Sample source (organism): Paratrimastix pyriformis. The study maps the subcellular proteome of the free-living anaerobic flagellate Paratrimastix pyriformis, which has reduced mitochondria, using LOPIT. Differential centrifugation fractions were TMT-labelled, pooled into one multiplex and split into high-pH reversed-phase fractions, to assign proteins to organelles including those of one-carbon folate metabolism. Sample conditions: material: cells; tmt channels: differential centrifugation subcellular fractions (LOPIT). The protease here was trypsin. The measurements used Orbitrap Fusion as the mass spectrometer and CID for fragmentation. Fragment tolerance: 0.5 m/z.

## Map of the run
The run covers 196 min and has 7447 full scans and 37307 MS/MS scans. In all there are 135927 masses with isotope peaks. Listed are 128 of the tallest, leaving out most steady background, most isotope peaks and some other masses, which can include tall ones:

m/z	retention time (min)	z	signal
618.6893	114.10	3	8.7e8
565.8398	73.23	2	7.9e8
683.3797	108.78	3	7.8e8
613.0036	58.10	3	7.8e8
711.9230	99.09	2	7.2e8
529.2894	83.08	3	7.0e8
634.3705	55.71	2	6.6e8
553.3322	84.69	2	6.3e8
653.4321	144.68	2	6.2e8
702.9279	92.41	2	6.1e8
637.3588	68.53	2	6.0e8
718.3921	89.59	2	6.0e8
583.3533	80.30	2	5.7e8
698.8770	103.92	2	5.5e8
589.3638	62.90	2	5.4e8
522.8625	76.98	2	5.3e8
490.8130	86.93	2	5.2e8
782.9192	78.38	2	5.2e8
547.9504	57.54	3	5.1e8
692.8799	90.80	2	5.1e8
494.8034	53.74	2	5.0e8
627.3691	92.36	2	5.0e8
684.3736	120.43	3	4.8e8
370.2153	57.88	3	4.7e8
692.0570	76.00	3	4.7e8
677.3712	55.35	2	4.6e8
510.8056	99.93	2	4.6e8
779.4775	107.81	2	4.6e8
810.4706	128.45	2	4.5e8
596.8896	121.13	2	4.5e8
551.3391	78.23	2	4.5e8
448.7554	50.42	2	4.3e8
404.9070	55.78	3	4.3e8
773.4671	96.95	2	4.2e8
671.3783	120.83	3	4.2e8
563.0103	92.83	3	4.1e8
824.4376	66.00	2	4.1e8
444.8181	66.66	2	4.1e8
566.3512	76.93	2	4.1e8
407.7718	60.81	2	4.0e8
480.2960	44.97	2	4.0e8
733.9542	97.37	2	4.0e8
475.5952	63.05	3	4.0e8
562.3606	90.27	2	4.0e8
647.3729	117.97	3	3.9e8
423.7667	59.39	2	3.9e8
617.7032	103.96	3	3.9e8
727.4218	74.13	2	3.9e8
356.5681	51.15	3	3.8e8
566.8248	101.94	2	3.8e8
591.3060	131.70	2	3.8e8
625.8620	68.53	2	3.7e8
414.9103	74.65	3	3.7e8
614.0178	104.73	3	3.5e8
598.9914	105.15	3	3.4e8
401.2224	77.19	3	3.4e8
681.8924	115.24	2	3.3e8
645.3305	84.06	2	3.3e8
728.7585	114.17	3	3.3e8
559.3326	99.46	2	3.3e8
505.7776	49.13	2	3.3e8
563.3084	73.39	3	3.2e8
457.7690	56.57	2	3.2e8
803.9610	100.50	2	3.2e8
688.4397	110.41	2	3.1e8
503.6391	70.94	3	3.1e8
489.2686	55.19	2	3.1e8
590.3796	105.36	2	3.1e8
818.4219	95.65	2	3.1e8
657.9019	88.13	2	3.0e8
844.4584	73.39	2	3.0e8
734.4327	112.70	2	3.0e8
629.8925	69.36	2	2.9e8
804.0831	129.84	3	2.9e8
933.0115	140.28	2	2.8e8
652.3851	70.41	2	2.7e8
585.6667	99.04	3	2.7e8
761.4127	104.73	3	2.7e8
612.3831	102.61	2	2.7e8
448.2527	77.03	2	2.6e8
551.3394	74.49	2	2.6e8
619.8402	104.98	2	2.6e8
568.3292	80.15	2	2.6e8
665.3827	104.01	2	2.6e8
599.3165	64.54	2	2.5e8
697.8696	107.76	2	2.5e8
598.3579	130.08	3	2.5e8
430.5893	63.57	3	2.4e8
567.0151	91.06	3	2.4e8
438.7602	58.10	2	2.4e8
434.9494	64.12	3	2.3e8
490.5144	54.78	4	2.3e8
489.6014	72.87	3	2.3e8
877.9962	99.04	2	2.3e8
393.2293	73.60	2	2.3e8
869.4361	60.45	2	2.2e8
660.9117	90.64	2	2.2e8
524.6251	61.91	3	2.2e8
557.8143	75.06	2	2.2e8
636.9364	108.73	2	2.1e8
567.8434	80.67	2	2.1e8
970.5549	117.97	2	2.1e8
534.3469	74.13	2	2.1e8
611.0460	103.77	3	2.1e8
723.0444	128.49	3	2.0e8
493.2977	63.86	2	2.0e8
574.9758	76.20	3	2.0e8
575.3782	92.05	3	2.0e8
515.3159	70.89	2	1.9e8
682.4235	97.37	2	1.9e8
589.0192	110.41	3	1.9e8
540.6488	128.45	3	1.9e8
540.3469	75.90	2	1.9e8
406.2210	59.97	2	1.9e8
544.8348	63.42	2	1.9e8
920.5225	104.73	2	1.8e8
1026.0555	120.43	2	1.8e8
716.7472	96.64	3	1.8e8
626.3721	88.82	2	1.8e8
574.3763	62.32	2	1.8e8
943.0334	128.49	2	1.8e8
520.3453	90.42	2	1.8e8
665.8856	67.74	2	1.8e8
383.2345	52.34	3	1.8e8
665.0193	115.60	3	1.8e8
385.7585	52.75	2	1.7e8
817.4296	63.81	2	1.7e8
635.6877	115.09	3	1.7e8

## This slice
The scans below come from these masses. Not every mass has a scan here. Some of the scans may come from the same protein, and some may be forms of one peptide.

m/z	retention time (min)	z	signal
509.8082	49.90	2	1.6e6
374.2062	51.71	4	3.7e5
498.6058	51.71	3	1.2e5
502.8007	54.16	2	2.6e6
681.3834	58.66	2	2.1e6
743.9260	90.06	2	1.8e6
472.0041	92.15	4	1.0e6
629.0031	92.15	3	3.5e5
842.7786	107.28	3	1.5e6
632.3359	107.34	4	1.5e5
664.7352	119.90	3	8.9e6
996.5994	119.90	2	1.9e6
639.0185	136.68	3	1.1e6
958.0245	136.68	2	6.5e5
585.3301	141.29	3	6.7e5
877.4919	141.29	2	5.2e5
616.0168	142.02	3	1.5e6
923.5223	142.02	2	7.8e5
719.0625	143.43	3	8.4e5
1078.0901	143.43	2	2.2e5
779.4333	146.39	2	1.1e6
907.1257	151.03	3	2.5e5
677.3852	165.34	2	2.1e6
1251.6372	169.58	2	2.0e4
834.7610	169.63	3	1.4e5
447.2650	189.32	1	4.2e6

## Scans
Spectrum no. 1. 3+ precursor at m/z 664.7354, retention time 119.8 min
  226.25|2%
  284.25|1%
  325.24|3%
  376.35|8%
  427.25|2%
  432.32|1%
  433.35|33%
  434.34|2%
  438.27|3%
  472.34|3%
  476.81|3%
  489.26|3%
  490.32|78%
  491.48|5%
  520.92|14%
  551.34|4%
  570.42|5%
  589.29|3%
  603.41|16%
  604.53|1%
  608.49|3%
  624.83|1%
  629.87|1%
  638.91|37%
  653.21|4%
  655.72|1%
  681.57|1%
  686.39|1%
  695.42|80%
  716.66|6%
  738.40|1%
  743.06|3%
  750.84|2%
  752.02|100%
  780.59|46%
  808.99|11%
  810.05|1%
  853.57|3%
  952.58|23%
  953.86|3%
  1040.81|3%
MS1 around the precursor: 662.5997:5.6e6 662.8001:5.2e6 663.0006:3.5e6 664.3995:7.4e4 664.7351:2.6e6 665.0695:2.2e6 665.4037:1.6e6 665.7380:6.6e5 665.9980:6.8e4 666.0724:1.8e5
Peptide call: [TMT6plex]-TPAAPADVPQVILGGK[TMT6plex]
Conf.: 0.99
Close rivals: n/a
Source protein: Adenylate kinase (PAPYR_6951, A0ABQ8UE67)
Peak assignments: 376.35 is y_1, 433.35 is y_2, 490.32 is y_3, 603.41 is y_4, 716.66 is y_5, 1040.81 is y_8, 520.92 is y_8^2, 853.57 is b_7, 952.58 is b_8, 476.81 is b_8^2, 589.29 is b_10^2, 638.91 is b_11^2, 695.42 is b_12^2, 752.02 is b_13^2, 780.59 is b_14^2, 808.99 is b_15^2, 743.06 is b_13-18^2, 434.34 is y_2 isotope, 491.48 is y_3 isotope, 604.53 is y_4 isotope

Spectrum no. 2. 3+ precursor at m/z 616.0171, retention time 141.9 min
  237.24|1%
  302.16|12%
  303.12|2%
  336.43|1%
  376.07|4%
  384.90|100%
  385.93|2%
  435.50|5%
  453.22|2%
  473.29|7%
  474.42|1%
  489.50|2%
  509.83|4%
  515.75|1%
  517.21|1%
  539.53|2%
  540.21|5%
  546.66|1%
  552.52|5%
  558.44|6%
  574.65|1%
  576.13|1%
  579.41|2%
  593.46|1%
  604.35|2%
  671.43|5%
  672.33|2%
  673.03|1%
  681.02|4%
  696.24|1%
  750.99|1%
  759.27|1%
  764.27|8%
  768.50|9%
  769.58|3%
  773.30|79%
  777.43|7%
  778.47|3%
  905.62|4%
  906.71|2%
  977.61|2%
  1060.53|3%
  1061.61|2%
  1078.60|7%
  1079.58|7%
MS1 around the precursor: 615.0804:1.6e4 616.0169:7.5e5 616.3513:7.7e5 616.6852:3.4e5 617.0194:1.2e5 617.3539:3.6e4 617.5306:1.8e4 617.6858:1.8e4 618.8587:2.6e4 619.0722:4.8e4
Peptide call: [Acetyl]-MQPSPLPALTPPTPK[TMT6plex]
Conf.: 0.99
Close rivals: n/a
Source protein: Phospholipid/glycerol acyltransferase domain-containing protein (PAPYR_1783, A0ABQ8US52)
Peak assignments: 473.29 is y_2, 671.43 is y_4, 768.50 is y_5, 384.90 is y_5^2, 435.50 is y_6^2, 681.02 is y_11^2, 773.30 is y_13^2, 302.16 is b_2, 1078.60 is b_10, 764.27 is y_13-18^2, 1060.53 is b_10-18, 579.41 is b_11-18^2, 474.42 is y_2 isotope, 672.33 is y_4 isotope, 769.58 is y_5 isotope, 1061.61 is b_10-18 isotope

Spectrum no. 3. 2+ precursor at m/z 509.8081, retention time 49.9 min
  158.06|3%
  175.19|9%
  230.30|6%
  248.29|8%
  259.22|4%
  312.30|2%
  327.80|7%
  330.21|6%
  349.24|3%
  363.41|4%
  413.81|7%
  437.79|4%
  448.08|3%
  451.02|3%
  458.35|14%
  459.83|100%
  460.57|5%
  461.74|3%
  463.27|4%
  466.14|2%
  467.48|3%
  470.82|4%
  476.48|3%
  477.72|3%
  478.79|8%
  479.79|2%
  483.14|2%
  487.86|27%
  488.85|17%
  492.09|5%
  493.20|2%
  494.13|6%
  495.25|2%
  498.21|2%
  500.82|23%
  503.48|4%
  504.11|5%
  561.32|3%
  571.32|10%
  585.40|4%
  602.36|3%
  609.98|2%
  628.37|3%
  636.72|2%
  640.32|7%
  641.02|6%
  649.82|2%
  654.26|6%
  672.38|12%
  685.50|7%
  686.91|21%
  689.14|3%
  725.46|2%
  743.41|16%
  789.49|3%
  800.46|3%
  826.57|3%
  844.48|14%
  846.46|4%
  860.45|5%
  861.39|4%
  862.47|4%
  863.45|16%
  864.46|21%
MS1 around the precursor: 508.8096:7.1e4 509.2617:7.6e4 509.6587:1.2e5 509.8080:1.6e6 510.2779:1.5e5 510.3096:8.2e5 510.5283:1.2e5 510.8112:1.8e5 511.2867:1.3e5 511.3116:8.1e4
Peptide call: no peptide assigned

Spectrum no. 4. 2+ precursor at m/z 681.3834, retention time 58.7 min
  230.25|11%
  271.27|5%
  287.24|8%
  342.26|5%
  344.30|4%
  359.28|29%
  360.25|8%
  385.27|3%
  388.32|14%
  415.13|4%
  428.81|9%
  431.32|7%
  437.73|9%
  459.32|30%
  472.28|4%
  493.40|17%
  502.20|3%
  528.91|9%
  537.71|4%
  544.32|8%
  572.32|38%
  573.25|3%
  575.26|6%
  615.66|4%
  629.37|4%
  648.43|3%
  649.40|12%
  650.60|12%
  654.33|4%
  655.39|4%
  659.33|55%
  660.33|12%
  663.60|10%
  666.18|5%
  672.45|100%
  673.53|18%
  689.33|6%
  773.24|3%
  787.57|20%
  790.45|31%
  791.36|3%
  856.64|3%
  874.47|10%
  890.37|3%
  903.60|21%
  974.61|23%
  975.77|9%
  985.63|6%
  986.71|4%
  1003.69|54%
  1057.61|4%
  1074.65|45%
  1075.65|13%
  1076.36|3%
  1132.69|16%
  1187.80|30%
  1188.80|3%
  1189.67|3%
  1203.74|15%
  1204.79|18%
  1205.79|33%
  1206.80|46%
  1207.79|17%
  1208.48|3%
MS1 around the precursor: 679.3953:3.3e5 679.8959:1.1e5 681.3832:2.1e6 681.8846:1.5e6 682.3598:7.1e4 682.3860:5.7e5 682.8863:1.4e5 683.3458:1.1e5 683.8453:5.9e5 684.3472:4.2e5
Peptide call: [TMT6plex]-GTAITNSEAIR
Conf.: 0.99
Close rivals: n/a
Source protein: Ubiquitin carboxyl-terminal hydrolase (PAPYR_2297, A0ABQ8UQ16)
Peak assignments: 359.28 is y_3, 575.26 is y_5, 689.33 is y_6, 790.45 is y_7, 903.60 is y_8, 974.61 is y_9, 1075.65 is y_10, 287.24 is b_1, 388.32 is b_2, 459.32 is b_3, 572.32 is b_4, 787.57 is b_6, 874.47 is b_7, 1003.69 is b_8, 1074.65 is b_9, 1187.80 is b_10, 271.27 is y_2-17, 342.26 is y_3-17, 655.39 is b_5-18, 856.64 is b_7-18, 985.63 is b_8-18, 431.32 is a_3, 672.45 is parent-18^2, 573.25 is b_4 isotope, 791.36 is y_7 isotope, 975.77 is y_9 isotope, 1188.80 is b_10 isotope

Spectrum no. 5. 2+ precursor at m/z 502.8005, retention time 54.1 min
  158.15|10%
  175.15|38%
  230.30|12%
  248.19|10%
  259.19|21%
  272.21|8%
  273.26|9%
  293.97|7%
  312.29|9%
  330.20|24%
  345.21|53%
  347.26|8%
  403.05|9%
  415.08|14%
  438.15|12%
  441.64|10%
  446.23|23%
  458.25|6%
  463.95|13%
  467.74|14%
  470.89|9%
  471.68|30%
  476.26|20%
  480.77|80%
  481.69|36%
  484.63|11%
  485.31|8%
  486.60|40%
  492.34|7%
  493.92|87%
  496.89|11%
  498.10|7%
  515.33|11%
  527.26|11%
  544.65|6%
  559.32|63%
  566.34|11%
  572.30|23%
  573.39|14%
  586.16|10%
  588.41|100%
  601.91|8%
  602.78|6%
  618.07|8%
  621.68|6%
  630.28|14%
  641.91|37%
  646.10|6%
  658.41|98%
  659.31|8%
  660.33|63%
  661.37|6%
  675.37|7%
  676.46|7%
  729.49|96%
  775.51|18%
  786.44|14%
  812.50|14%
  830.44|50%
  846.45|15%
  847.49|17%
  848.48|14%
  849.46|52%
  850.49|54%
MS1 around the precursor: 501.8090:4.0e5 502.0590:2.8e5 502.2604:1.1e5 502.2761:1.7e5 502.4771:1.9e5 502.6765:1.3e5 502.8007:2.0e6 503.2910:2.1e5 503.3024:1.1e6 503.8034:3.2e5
Peptide call: [TMT6plex]-DTLVATR
Conf.: 0.90
Close rivals: [TMT6plex]-DLTGLTR 0.10
The evidence is split between these peptides.
Source protein: U3 small nucleolar RNA-associated protein 21 (PAPYR_10225, A0ABQ8U6E8)
Peak assignments under the best match: 175.15 is y_1, 347.26 is y_3, 660.33 is y_6, 345.21 is b_1, 658.41 is b_4, 729.49 is b_5, 830.44 is b_6, 330.20 is y_3-17, 812.50 is b_6-18, 446.23 is b_2 or y_4, 559.32 is y_5 or b_3, 493.92 is parent-18^2, 659.31 is b_4 isotope, 661.37 is y_6 isotope

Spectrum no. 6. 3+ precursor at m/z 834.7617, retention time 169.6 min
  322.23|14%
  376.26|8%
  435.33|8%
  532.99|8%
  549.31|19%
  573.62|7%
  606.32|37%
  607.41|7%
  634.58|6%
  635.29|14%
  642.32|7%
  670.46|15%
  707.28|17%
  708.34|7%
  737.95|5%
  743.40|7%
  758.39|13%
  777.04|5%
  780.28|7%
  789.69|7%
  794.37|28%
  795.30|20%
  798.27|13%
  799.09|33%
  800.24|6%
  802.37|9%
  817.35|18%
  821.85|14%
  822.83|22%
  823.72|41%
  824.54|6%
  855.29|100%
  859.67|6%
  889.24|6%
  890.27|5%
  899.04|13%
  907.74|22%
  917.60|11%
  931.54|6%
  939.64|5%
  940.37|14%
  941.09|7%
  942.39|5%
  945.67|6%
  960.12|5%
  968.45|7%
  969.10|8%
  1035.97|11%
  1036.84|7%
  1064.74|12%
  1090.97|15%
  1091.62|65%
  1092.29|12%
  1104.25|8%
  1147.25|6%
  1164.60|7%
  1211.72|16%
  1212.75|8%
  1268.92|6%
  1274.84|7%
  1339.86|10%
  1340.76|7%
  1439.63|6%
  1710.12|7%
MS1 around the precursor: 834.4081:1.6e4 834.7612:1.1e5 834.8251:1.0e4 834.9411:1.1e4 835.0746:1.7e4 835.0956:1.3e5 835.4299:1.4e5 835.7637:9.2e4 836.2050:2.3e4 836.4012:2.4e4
Peptide call: [TMT6plex]-IDAIC[Carbamidomethyl]DFFGAQQLSTGNIFR
Conf.: 0.99
Close rivals: n/a
Source protein: Adenylate kinase (PAPYR_6951, A0ABQ8UE67)
Peak assignments: 322.23 is y_2, 435.33 is y_3, 549.31 is y_4, 606.32 is y_5, 707.28 is y_6, 794.37 is y_7, 907.74 is y_8, 642.32 is b_4, 802.37 is b_5, 917.60 is b_6, 1064.74 is b_7, 1211.72 is b_8, 1339.86 is b_10, 670.46 is b_10^2, 798.27 is b_12^2, 855.29 is b_13^2, 1090.97 is b_18^2, 1164.60 is b_19^2, 968.45 is b_16-18^2, 607.41 is y_5 isotope, 708.34 is y_6 isotope, 1212.75 is b_8 isotope, 1340.76 is b_10 isotope

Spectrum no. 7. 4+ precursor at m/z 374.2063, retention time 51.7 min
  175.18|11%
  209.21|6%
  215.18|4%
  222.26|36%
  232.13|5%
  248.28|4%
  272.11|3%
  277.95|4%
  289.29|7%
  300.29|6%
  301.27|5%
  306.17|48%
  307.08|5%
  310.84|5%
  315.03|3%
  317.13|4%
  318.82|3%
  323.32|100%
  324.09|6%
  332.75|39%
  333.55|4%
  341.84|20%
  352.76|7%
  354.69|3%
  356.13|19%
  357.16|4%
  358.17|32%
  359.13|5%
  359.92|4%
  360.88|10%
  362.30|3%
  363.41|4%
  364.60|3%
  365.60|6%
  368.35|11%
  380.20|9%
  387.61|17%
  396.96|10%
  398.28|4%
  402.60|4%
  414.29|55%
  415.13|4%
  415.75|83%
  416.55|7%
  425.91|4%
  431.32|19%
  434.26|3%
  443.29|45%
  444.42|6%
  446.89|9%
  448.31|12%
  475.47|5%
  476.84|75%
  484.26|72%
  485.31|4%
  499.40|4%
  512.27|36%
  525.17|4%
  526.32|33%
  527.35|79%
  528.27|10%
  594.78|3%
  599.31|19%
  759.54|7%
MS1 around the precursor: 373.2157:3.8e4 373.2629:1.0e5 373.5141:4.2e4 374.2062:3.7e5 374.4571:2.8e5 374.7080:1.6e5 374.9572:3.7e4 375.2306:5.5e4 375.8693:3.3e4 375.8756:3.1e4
Peptide call: [TMT6plex]-ALIHAC[Carbamidomethyl]GVHMR
Conf.: 0.99
Close rivals: n/a
Source protein: CUE domain-containing protein (PAPYR_6616, A0ABQ8UIP9)
Peak assignments: 175.18 is y_1, 306.17 is y_2, 443.29 is y_3, 222.26 is y_3^2, 599.31 is y_5, 300.29 is y_5^2, 380.20 is y_6^2, 415.75 is y_7^2, 484.26 is y_8^2, 323.32 is y_8^3, 360.88 is y_9^3, 414.29 is b_2, 527.35 is b_3, 332.75 is b_4^2, 368.35 is b_5^2, 448.31 is b_6^2, 476.84 is b_7^2, 526.32 is b_8^2, 396.96 is b_9^3, 499.40 is a_3, 415.13 is b_2 isotope, 444.42 is y_3 isotope, 528.27 is b_3 isotope

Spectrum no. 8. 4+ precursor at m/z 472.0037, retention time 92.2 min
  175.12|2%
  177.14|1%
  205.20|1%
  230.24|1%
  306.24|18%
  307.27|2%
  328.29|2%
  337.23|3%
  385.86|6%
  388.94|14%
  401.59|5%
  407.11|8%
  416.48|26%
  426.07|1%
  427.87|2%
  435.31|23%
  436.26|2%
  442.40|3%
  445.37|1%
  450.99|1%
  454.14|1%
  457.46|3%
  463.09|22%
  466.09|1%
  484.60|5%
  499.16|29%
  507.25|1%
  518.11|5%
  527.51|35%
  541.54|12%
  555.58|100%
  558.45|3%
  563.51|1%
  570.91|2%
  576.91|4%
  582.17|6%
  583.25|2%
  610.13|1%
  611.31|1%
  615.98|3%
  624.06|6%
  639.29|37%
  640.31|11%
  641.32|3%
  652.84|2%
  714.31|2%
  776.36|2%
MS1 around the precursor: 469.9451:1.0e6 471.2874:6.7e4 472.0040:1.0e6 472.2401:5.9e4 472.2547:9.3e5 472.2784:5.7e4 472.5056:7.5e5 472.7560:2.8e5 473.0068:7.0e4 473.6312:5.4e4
Peptide call: [TMT6plex]-GPDRDILLHGFEMR
Conf.: 0.99
Close rivals: n/a
Source protein: Uncharacterized protein (PAPYR_652, A0ABQ8UVQ0)
Peak assignments: 306.24 is y_2, 435.31 is y_3, 582.17 is y_4, 639.29 is y_5, 776.36 is y_6, 388.94 is y_6^2, 558.45 is y_9^2, 615.98 is y_10^2, 463.09 is y_11^3, 385.86 is b_5^2, 442.40 is b_6^2, 555.58 is b_8^2, 624.06 is b_9^2, 416.48 is b_9^3, 527.51 is b_12^3, 499.16 is b_3 or b_7^2, 436.26 is y_3 isotope, 583.25 is y_4 isotope, 640.31 is y_5 isotope

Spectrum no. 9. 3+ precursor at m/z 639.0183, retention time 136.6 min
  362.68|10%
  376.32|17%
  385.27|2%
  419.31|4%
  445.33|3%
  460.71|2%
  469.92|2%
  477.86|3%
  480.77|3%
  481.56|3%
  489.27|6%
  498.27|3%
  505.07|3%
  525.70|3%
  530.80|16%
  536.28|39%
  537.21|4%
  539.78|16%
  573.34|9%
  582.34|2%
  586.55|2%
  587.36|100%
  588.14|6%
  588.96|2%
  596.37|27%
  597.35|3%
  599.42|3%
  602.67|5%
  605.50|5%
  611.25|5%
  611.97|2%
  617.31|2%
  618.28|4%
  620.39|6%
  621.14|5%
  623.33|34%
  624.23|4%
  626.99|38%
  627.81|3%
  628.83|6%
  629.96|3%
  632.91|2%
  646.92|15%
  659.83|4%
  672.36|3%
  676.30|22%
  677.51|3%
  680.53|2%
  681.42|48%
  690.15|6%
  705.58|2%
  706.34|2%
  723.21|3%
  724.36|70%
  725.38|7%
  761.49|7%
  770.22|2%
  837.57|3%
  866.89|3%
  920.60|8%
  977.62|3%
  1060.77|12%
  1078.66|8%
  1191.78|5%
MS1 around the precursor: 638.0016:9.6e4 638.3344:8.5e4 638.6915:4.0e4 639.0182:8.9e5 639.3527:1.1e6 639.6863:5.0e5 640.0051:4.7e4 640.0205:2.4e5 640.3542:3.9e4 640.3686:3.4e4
Peptide call: [TMT6plex]-DLFAPFGTITSC[Carbamidomethyl]K[TMT6plex]
Conf.: 0.99
Close rivals: n/a
Source protein: RRM domain-containing protein (PAPYR_6691, A0ABQ8UH71)
Peak assignments: 376.32 is y_1, 536.28 is y_2, 623.33 is y_3, 724.36 is y_4, 362.68 is y_4^2, 837.57 is y_5, 498.27 is y_7^2, 620.39 is y_9^2, 676.30 is b_4, 1078.66 is b_8, 539.78 is b_8^2, 1191.78 is b_9, 596.37 is b_9^2, 530.80 is b_8-18^2, 681.42 is b_11-18^2, 587.36 is b_9-18^2 or b_3-18, 646.92 is b_10^2 or y_10-18^2, 537.21 is y_2 isotope, 624.23 is y_3 isotope, 725.38 is y_4 isotope

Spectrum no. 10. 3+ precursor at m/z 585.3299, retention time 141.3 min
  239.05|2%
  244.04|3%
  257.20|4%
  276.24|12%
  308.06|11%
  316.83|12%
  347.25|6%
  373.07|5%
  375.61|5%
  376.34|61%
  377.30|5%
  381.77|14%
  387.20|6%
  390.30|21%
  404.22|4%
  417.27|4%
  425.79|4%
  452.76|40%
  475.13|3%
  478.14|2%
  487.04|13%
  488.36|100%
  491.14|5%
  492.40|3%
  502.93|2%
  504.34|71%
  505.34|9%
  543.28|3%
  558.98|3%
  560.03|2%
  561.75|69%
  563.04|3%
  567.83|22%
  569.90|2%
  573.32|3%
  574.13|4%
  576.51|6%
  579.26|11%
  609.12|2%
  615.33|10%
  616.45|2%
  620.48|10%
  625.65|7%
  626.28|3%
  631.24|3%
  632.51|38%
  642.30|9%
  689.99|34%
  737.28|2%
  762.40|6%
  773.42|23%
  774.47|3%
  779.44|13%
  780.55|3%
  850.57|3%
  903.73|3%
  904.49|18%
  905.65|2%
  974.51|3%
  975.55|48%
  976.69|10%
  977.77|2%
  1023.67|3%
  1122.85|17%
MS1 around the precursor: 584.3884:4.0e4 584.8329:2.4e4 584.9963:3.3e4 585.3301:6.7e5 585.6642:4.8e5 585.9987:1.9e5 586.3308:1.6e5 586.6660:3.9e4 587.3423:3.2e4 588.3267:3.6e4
Peptide call: [TMT6plex]-VDVVMMAFQQK[TMT6plex]
Conf.: 0.99
Close rivals: n/a
Source protein: U3 small nucleolar RNA-associated protein 21 (PAPYR_10225, A0ABQ8U6E8)
Peak assignments: 376.34 is y_1, 504.34 is y_2, 632.51 is y_3, 316.83 is y_3^2, 779.44 is y_4, 390.30 is y_4^2, 850.57 is y_5, 425.79 is y_5^2, 543.28 is b_3, 642.30 is b_4, 773.42 is b_5, 387.20 is b_5^2, 904.49 is b_6, 452.76 is b_6^2, 975.55 is b_7, 488.36 is b_7^2, 561.75 is b_8^2, 689.99 is b_10^2, 615.33 is y_3-17, 762.40 is y_4-17, 579.26 is parent-18^3, 377.30 is y_1 isotope, 505.34 is y_2 isotope, 616.45 is y_3-17 isotope, 774.47 is b_5 isotope, 780.55 is y_4 isotope, 905.65 is b_6 isotope, 976.69 is b_7 isotope

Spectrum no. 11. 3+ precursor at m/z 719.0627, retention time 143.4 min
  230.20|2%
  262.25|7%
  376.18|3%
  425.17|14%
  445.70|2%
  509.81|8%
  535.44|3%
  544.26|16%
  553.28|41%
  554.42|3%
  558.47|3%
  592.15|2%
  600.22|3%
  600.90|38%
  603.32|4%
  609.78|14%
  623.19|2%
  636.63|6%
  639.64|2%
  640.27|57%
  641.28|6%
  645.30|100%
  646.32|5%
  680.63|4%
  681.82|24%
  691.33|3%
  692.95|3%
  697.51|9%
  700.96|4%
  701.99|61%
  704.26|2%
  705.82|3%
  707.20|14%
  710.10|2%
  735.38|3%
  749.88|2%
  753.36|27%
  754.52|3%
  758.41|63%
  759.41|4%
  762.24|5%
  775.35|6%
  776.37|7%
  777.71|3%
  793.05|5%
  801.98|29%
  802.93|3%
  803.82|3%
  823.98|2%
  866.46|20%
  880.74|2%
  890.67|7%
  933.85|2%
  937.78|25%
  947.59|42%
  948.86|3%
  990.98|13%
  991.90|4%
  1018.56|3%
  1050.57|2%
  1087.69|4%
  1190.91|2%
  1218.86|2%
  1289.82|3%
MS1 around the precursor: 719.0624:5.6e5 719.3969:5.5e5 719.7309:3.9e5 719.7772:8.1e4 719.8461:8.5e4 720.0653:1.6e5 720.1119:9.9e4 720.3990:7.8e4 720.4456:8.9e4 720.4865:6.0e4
Peptide call: [TMT6plex]-LSQGFQQSLALISQYSR
Conf.: 0.99
Close rivals: n/a
Source protein: U3 small nucleolar RNA-associated protein 21 (PAPYR_10225, A0ABQ8U6E8)
Peak assignments: 262.25 is y_2, 425.17 is y_3, 553.28 is y_4, 640.27 is y_5, 753.36 is y_6, 866.46 is y_7, 1050.57 is y_9, 697.51 is y_12^2, 558.47 is b_3, 1018.56 is b_7, 609.78 is b_9^2, 1289.82 is b_10, 645.30 is b_10^2, 701.99 is b_11^2, 758.41 is b_12^2, 801.98 is b_13^2, 947.59 is b_15^2, 990.98 is b_16^2, 735.38 is y_6-18, 544.26 is b_8-18^2, 600.90 is b_9-18^2, 692.95 is b_11-18^2, 554.42 is y_4 isotope, 641.28 is y_5 isotope, 754.52 is y_6 isotope

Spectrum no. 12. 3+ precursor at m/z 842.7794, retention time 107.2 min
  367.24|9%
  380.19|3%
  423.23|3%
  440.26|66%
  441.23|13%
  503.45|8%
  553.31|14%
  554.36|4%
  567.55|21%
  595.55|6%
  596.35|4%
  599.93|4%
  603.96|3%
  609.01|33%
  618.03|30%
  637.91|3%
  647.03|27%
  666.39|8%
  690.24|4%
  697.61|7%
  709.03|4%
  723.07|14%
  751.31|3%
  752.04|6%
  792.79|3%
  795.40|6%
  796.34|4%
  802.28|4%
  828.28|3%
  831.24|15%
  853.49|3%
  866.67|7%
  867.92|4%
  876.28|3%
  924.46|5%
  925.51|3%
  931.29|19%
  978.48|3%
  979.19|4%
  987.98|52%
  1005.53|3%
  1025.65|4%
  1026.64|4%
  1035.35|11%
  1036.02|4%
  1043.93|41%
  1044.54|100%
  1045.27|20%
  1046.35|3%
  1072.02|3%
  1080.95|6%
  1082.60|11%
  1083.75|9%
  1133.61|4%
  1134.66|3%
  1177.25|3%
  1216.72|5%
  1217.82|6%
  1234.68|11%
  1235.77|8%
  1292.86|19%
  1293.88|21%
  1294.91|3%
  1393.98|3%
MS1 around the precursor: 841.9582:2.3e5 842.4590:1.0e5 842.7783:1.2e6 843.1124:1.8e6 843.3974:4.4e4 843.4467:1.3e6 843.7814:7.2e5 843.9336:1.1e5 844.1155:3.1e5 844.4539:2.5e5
Peptide call: [TMT6plex]-HPPEWEQTPLGTEEILPPAR
Conf.: 0.99
Close rivals: n/a
Source protein: Uncharacterized protein (PAPYR_652, A0ABQ8UVQ0)
Peak assignments: 440.26 is y_4, 553.31 is y_5, 795.40 is y_7, 924.46 is y_8, 1025.65 is y_9, 1082.60 is y_10, 1292.86 is y_12, 647.03 is y_12^2, 697.61 is y_13^2, 367.24 is b_1, 1005.53 is b_6, 503.45 is b_6^2, 1133.61 is b_7, 567.55 is b_7^2, 1234.68 is b_8, 618.03 is b_8^2, 723.07 is b_10^2, 751.31 is b_11^2, 866.67 is b_13^2, 931.29 is b_14^2, 987.98 is b_15^2, 1043.93 is b_16^2, 423.23 is y_4-17, 637.91 is y_12-18^2, 609.01 is b_8-18^2, 1035.35 is b_16-18^2 or b_16-17^2, 441.23 is y_4 isotope, 554.36 is y_5 isotope, 796.34 is y_7 isotope, 925.51 is y_8 isotope, 1083.75 is y_10 isotope, 1134.66 is b_7 isotope, 1235.77 is b_8 isotope

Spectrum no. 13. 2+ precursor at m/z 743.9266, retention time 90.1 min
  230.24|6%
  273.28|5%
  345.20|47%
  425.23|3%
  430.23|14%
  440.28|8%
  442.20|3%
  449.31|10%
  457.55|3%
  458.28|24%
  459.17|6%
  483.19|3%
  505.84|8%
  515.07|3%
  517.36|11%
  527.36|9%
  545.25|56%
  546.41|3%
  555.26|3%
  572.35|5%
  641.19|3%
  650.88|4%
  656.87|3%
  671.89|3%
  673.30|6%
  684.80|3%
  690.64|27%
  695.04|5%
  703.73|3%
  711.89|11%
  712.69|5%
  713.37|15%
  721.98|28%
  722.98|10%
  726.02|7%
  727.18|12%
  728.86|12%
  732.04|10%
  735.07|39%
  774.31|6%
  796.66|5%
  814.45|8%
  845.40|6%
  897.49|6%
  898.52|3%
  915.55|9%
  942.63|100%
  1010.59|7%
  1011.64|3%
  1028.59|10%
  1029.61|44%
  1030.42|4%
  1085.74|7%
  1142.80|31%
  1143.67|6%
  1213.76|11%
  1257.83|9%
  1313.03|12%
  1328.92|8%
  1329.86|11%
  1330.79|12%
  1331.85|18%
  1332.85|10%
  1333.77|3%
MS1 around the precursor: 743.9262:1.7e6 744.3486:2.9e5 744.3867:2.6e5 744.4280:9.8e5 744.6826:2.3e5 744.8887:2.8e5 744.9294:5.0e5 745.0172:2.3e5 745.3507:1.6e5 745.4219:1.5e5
Peptide call: [TMT6plex]-DLSPATTLGQVR
Conf.: 0.99
Close rivals: n/a
Source protein: Uncharacterized protein (PAPYR_334, A0ABQ8UVE9)
Peak assignments: 572.35 is y_5, 673.30 is y_6, 774.31 is y_7, 845.40 is y_8, 942.63 is y_9, 1029.61 is y_10, 1142.80 is y_11, 345.20 is b_1, 458.28 is b_2, 545.25 is b_3, 713.37 is b_5, 814.45 is b_6, 915.55 is b_7, 1028.59 is b_8, 1085.74 is b_9, 1213.76 is b_10, 442.20 is y_4-17, 555.26 is y_5-17, 440.28 is b_2-18, 527.36 is b_3-18, 796.66 is b_6-18, 897.49 is b_7-18, 1010.59 is b_8-18, 430.23 is a_2, 517.36 is a_3, 735.07 is parent-18^2, 546.41 is b_3 isotope, 898.52 is b_7-18 isotope, 1030.42 is y_10 isotope, 1143.67 is y_11 isotope

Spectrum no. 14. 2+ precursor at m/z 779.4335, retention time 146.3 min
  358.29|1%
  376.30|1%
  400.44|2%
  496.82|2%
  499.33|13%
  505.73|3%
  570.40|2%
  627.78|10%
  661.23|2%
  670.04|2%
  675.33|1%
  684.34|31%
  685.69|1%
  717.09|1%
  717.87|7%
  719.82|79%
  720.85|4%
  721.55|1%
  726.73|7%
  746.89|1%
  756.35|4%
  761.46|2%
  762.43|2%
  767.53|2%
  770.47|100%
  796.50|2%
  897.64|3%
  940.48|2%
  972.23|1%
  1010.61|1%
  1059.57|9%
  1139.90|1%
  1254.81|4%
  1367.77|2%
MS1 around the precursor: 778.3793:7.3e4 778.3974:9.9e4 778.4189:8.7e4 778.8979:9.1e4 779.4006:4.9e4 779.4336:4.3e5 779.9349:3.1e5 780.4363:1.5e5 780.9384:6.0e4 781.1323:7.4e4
Peptide call: [TMT6plex]-GLVPEATLEDLAT
Conf.: 0.99
Close rivals: n/a
Source protein: U6 snRNA-associated Sm-like protein LSm1 (LSM1, A0ABQ8UL98)
Peak assignments: 1059.57 is y_10, 499.33 is b_3, 796.50 is b_6, 897.64 is b_7, 1010.61 is b_8, 1254.81 is b_10, 1367.77 is b_11, 770.47 is parent-18^2

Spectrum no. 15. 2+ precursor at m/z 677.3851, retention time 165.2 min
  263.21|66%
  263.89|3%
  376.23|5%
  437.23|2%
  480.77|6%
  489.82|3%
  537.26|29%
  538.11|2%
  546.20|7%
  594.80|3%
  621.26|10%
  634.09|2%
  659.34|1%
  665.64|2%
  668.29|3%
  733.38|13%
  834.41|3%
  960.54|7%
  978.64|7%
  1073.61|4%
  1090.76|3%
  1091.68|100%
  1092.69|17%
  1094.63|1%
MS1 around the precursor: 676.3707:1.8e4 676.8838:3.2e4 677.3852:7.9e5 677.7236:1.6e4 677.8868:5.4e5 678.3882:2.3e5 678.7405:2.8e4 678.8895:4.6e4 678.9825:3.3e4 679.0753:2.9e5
Peptide call: [TMT6plex]-SIGFVTGSLPF
Conf.: 0.99
Close rivals: n/a
Source protein: U3 small nucleolar RNA-associated protein 21 (PAPYR_10225, A0ABQ8U6E8)
Peak assignments: 263.21 is y_2, 376.23 is y_3, 621.26 is y_6, 733.38 is b_5, 834.41 is b_6, 978.64 is b_8, 1091.68 is b_9, 960.54 is b_8-18, 1073.61 is b_9-18, 668.29 is parent-18^2, 1092.69 is b_9 isotope

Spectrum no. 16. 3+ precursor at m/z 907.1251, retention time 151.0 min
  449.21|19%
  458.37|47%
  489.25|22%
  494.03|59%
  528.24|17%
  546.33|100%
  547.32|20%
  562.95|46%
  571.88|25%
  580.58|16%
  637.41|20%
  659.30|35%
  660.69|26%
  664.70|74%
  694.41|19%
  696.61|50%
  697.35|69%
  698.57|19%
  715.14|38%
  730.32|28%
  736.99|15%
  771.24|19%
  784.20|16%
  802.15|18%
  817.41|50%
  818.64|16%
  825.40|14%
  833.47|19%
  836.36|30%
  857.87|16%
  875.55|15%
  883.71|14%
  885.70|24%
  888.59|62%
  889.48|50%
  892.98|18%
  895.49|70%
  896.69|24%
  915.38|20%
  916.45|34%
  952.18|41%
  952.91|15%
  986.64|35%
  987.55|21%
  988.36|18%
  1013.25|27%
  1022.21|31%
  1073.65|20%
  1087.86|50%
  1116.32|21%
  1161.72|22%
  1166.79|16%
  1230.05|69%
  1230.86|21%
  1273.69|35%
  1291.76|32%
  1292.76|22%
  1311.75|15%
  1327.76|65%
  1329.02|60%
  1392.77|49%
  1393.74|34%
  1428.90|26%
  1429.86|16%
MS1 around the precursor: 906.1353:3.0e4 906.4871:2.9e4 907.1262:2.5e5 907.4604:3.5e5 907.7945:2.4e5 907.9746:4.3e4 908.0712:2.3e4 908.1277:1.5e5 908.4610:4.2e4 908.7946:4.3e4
Peptide call: [TMT6plex]-DLPC[Carbamidomethyl]SIASSMTPDQVASALGNLSR
Conf.: 0.99
Close rivals: n/a
Source protein: Uncharacterized protein (PAPYR_652, A0ABQ8UVQ0)
Peak assignments: 489.25 is y_4, 546.33 is y_5, 659.30 is y_6, 730.32 is y_7, 817.41 is y_8, 888.59 is y_9, 1327.76 is y_13, 664.70 is y_13^2, 1428.90 is y_14, 715.14 is y_14^2, 458.37 is b_2, 915.38 is b_6, 986.64 is b_7, 1073.65 is b_8, 1291.76 is b_10, 1392.77 is b_11, 916.45 is b_15^2, 952.18 is b_16^2, 1087.86 is b_19^2, 1116.32 is b_20^2, 1230.05 is b_22^2, 1022.21 is b_18-18^2, 547.32 is y_5 isotope, 1292.76 is b_10 isotope, 1393.74 is b_11 isotope, 1429.86 is y_14 isotope

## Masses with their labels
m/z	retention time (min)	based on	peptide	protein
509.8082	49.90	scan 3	unknown	-
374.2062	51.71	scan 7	[TMT6plex]-ALIHAC[Carbamidomethyl]GVHMR	CUE domain-containing protein (A0ABQ8UIP9)
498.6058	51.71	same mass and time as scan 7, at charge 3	[TMT6plex]-ALIHAC[Carbamidomethyl]GVHMR	CUE domain-containing protein (A0ABQ8UIP9)
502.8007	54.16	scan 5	[TMT6plex]-DTLVATR	U3 small nucleolar RNA-associated protein 21 (A0ABQ8U6E8)
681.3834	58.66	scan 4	[TMT6plex]-GTAITNSEAIR	Ubiquitin carboxyl-terminal hydrolase (A0ABQ8UQ16)
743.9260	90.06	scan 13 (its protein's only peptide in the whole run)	[TMT6plex]-DLSPATTLGQVR	Uncharacterized protein (A0ABQ8UVE9) (rests on one peptide)
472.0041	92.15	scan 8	[TMT6plex]-GPDRDILLHGFEMR	Uncharacterized protein (A0ABQ8UVQ0)
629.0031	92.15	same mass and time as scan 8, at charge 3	[TMT6plex]-GPDRDILLHGFEMR	Uncharacterized protein (A0ABQ8UVQ0)
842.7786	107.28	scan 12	[TMT6plex]-HPPEWEQTPLGTEEILPPAR	Uncharacterized protein (A0ABQ8UVQ0)
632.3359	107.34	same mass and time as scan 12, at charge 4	[TMT6plex]-HPPEWEQTPLGTEEILPPAR	Uncharacterized protein (A0ABQ8UVQ0)
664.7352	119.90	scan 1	[TMT6plex]-TPAAPADVPQVILGGK[TMT6plex]	Adenylate kinase (A0ABQ8UE67)
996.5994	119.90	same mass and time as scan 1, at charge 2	[TMT6plex]-TPAAPADVPQVILGGK[TMT6plex]	Adenylate kinase (A0ABQ8UE67)
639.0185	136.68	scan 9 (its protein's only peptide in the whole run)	[TMT6plex]-DLFAPFGTITSC[Carbamidomethyl]K[TMT6plex]	RRM domain-containing protein (A0ABQ8UH71) (rests on one peptide)
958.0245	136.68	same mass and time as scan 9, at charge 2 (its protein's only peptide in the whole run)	[TMT6plex]-DLFAPFGTITSC[Carbamidomethyl]K[TMT6plex]	RRM domain-containing protein (A0ABQ8UH71) (rests on one peptide)
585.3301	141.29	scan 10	[TMT6plex]-VDVVMMAFQQK[TMT6plex]	U3 small nucleolar RNA-associated protein 21 (A0ABQ8U6E8)
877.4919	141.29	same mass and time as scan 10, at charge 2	[TMT6plex]-VDVVMMAFQQK[TMT6plex]	U3 small nucleolar RNA-associated protein 21 (A0ABQ8U6E8)
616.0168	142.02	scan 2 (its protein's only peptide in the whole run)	[Acetyl]-MQPSPLPALTPPTPK[TMT6plex]	Phospholipid/glycerol acyltransferase domain-containing protein (A0ABQ8US52) (rests on one peptide)
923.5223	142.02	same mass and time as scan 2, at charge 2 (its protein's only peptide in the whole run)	[Acetyl]-MQPSPLPALTPPTPK[TMT6plex]	Phospholipid/glycerol acyltransferase domain-containing protein (A0ABQ8US52) (rests on one peptide)
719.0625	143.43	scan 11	[TMT6plex]-LSQGFQQSLALISQYSR	U3 small nucleolar RNA-associated protein 21 (A0ABQ8U6E8)
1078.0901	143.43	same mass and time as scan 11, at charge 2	[TMT6plex]-LSQGFQQSLALISQYSR	U3 small nucleolar RNA-associated protein 21 (A0ABQ8U6E8)
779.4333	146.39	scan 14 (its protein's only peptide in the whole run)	[TMT6plex]-GLVPEATLEDLAT	LSM1 (rests on one peptide)
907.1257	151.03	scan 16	[TMT6plex]-DLPC[Carbamidomethyl]SIASSMTPDQVASALGNLSR	Uncharacterized protein (A0ABQ8UVQ0)
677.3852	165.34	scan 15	[TMT6plex]-SIGFVTGSLPF	U3 small nucleolar RNA-associated protein 21 (A0ABQ8U6E8)
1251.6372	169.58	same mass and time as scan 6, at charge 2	[TMT6plex]-IDAIC[Carbamidomethyl]DFFGAQQLSTGNIFR	Adenylate kinase (A0ABQ8UE67)
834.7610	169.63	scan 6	[TMT6plex]-IDAIC[Carbamidomethyl]DFFGAQQLSTGNIFR	Adenylate kinase (A0ABQ8UE67)
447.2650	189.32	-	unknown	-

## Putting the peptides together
- Scans 1 and 6: 2 peptides of Adenylate kinase (PAPYR_6951, A0ABQ8UE67). These scans cover residues 23-42 and 84-99 of its 276 residues.
- Scans 5, 10, 11 and 15: 4 peptides of U3 small nucleolar RNA-associated protein 21 (PAPYR_10225, A0ABQ8U6E8). These scans cover residues 621-631, 842-852, 1337-1343 and 1572-1588 of its 1591 residues.
- Scans 8, 12 and 16: 3 peptides of Uncharacterized protein (PAPYR_652, A0ABQ8UVQ0). These scans cover residues 76-99, 303-322 and 360-373 of its 482 residues.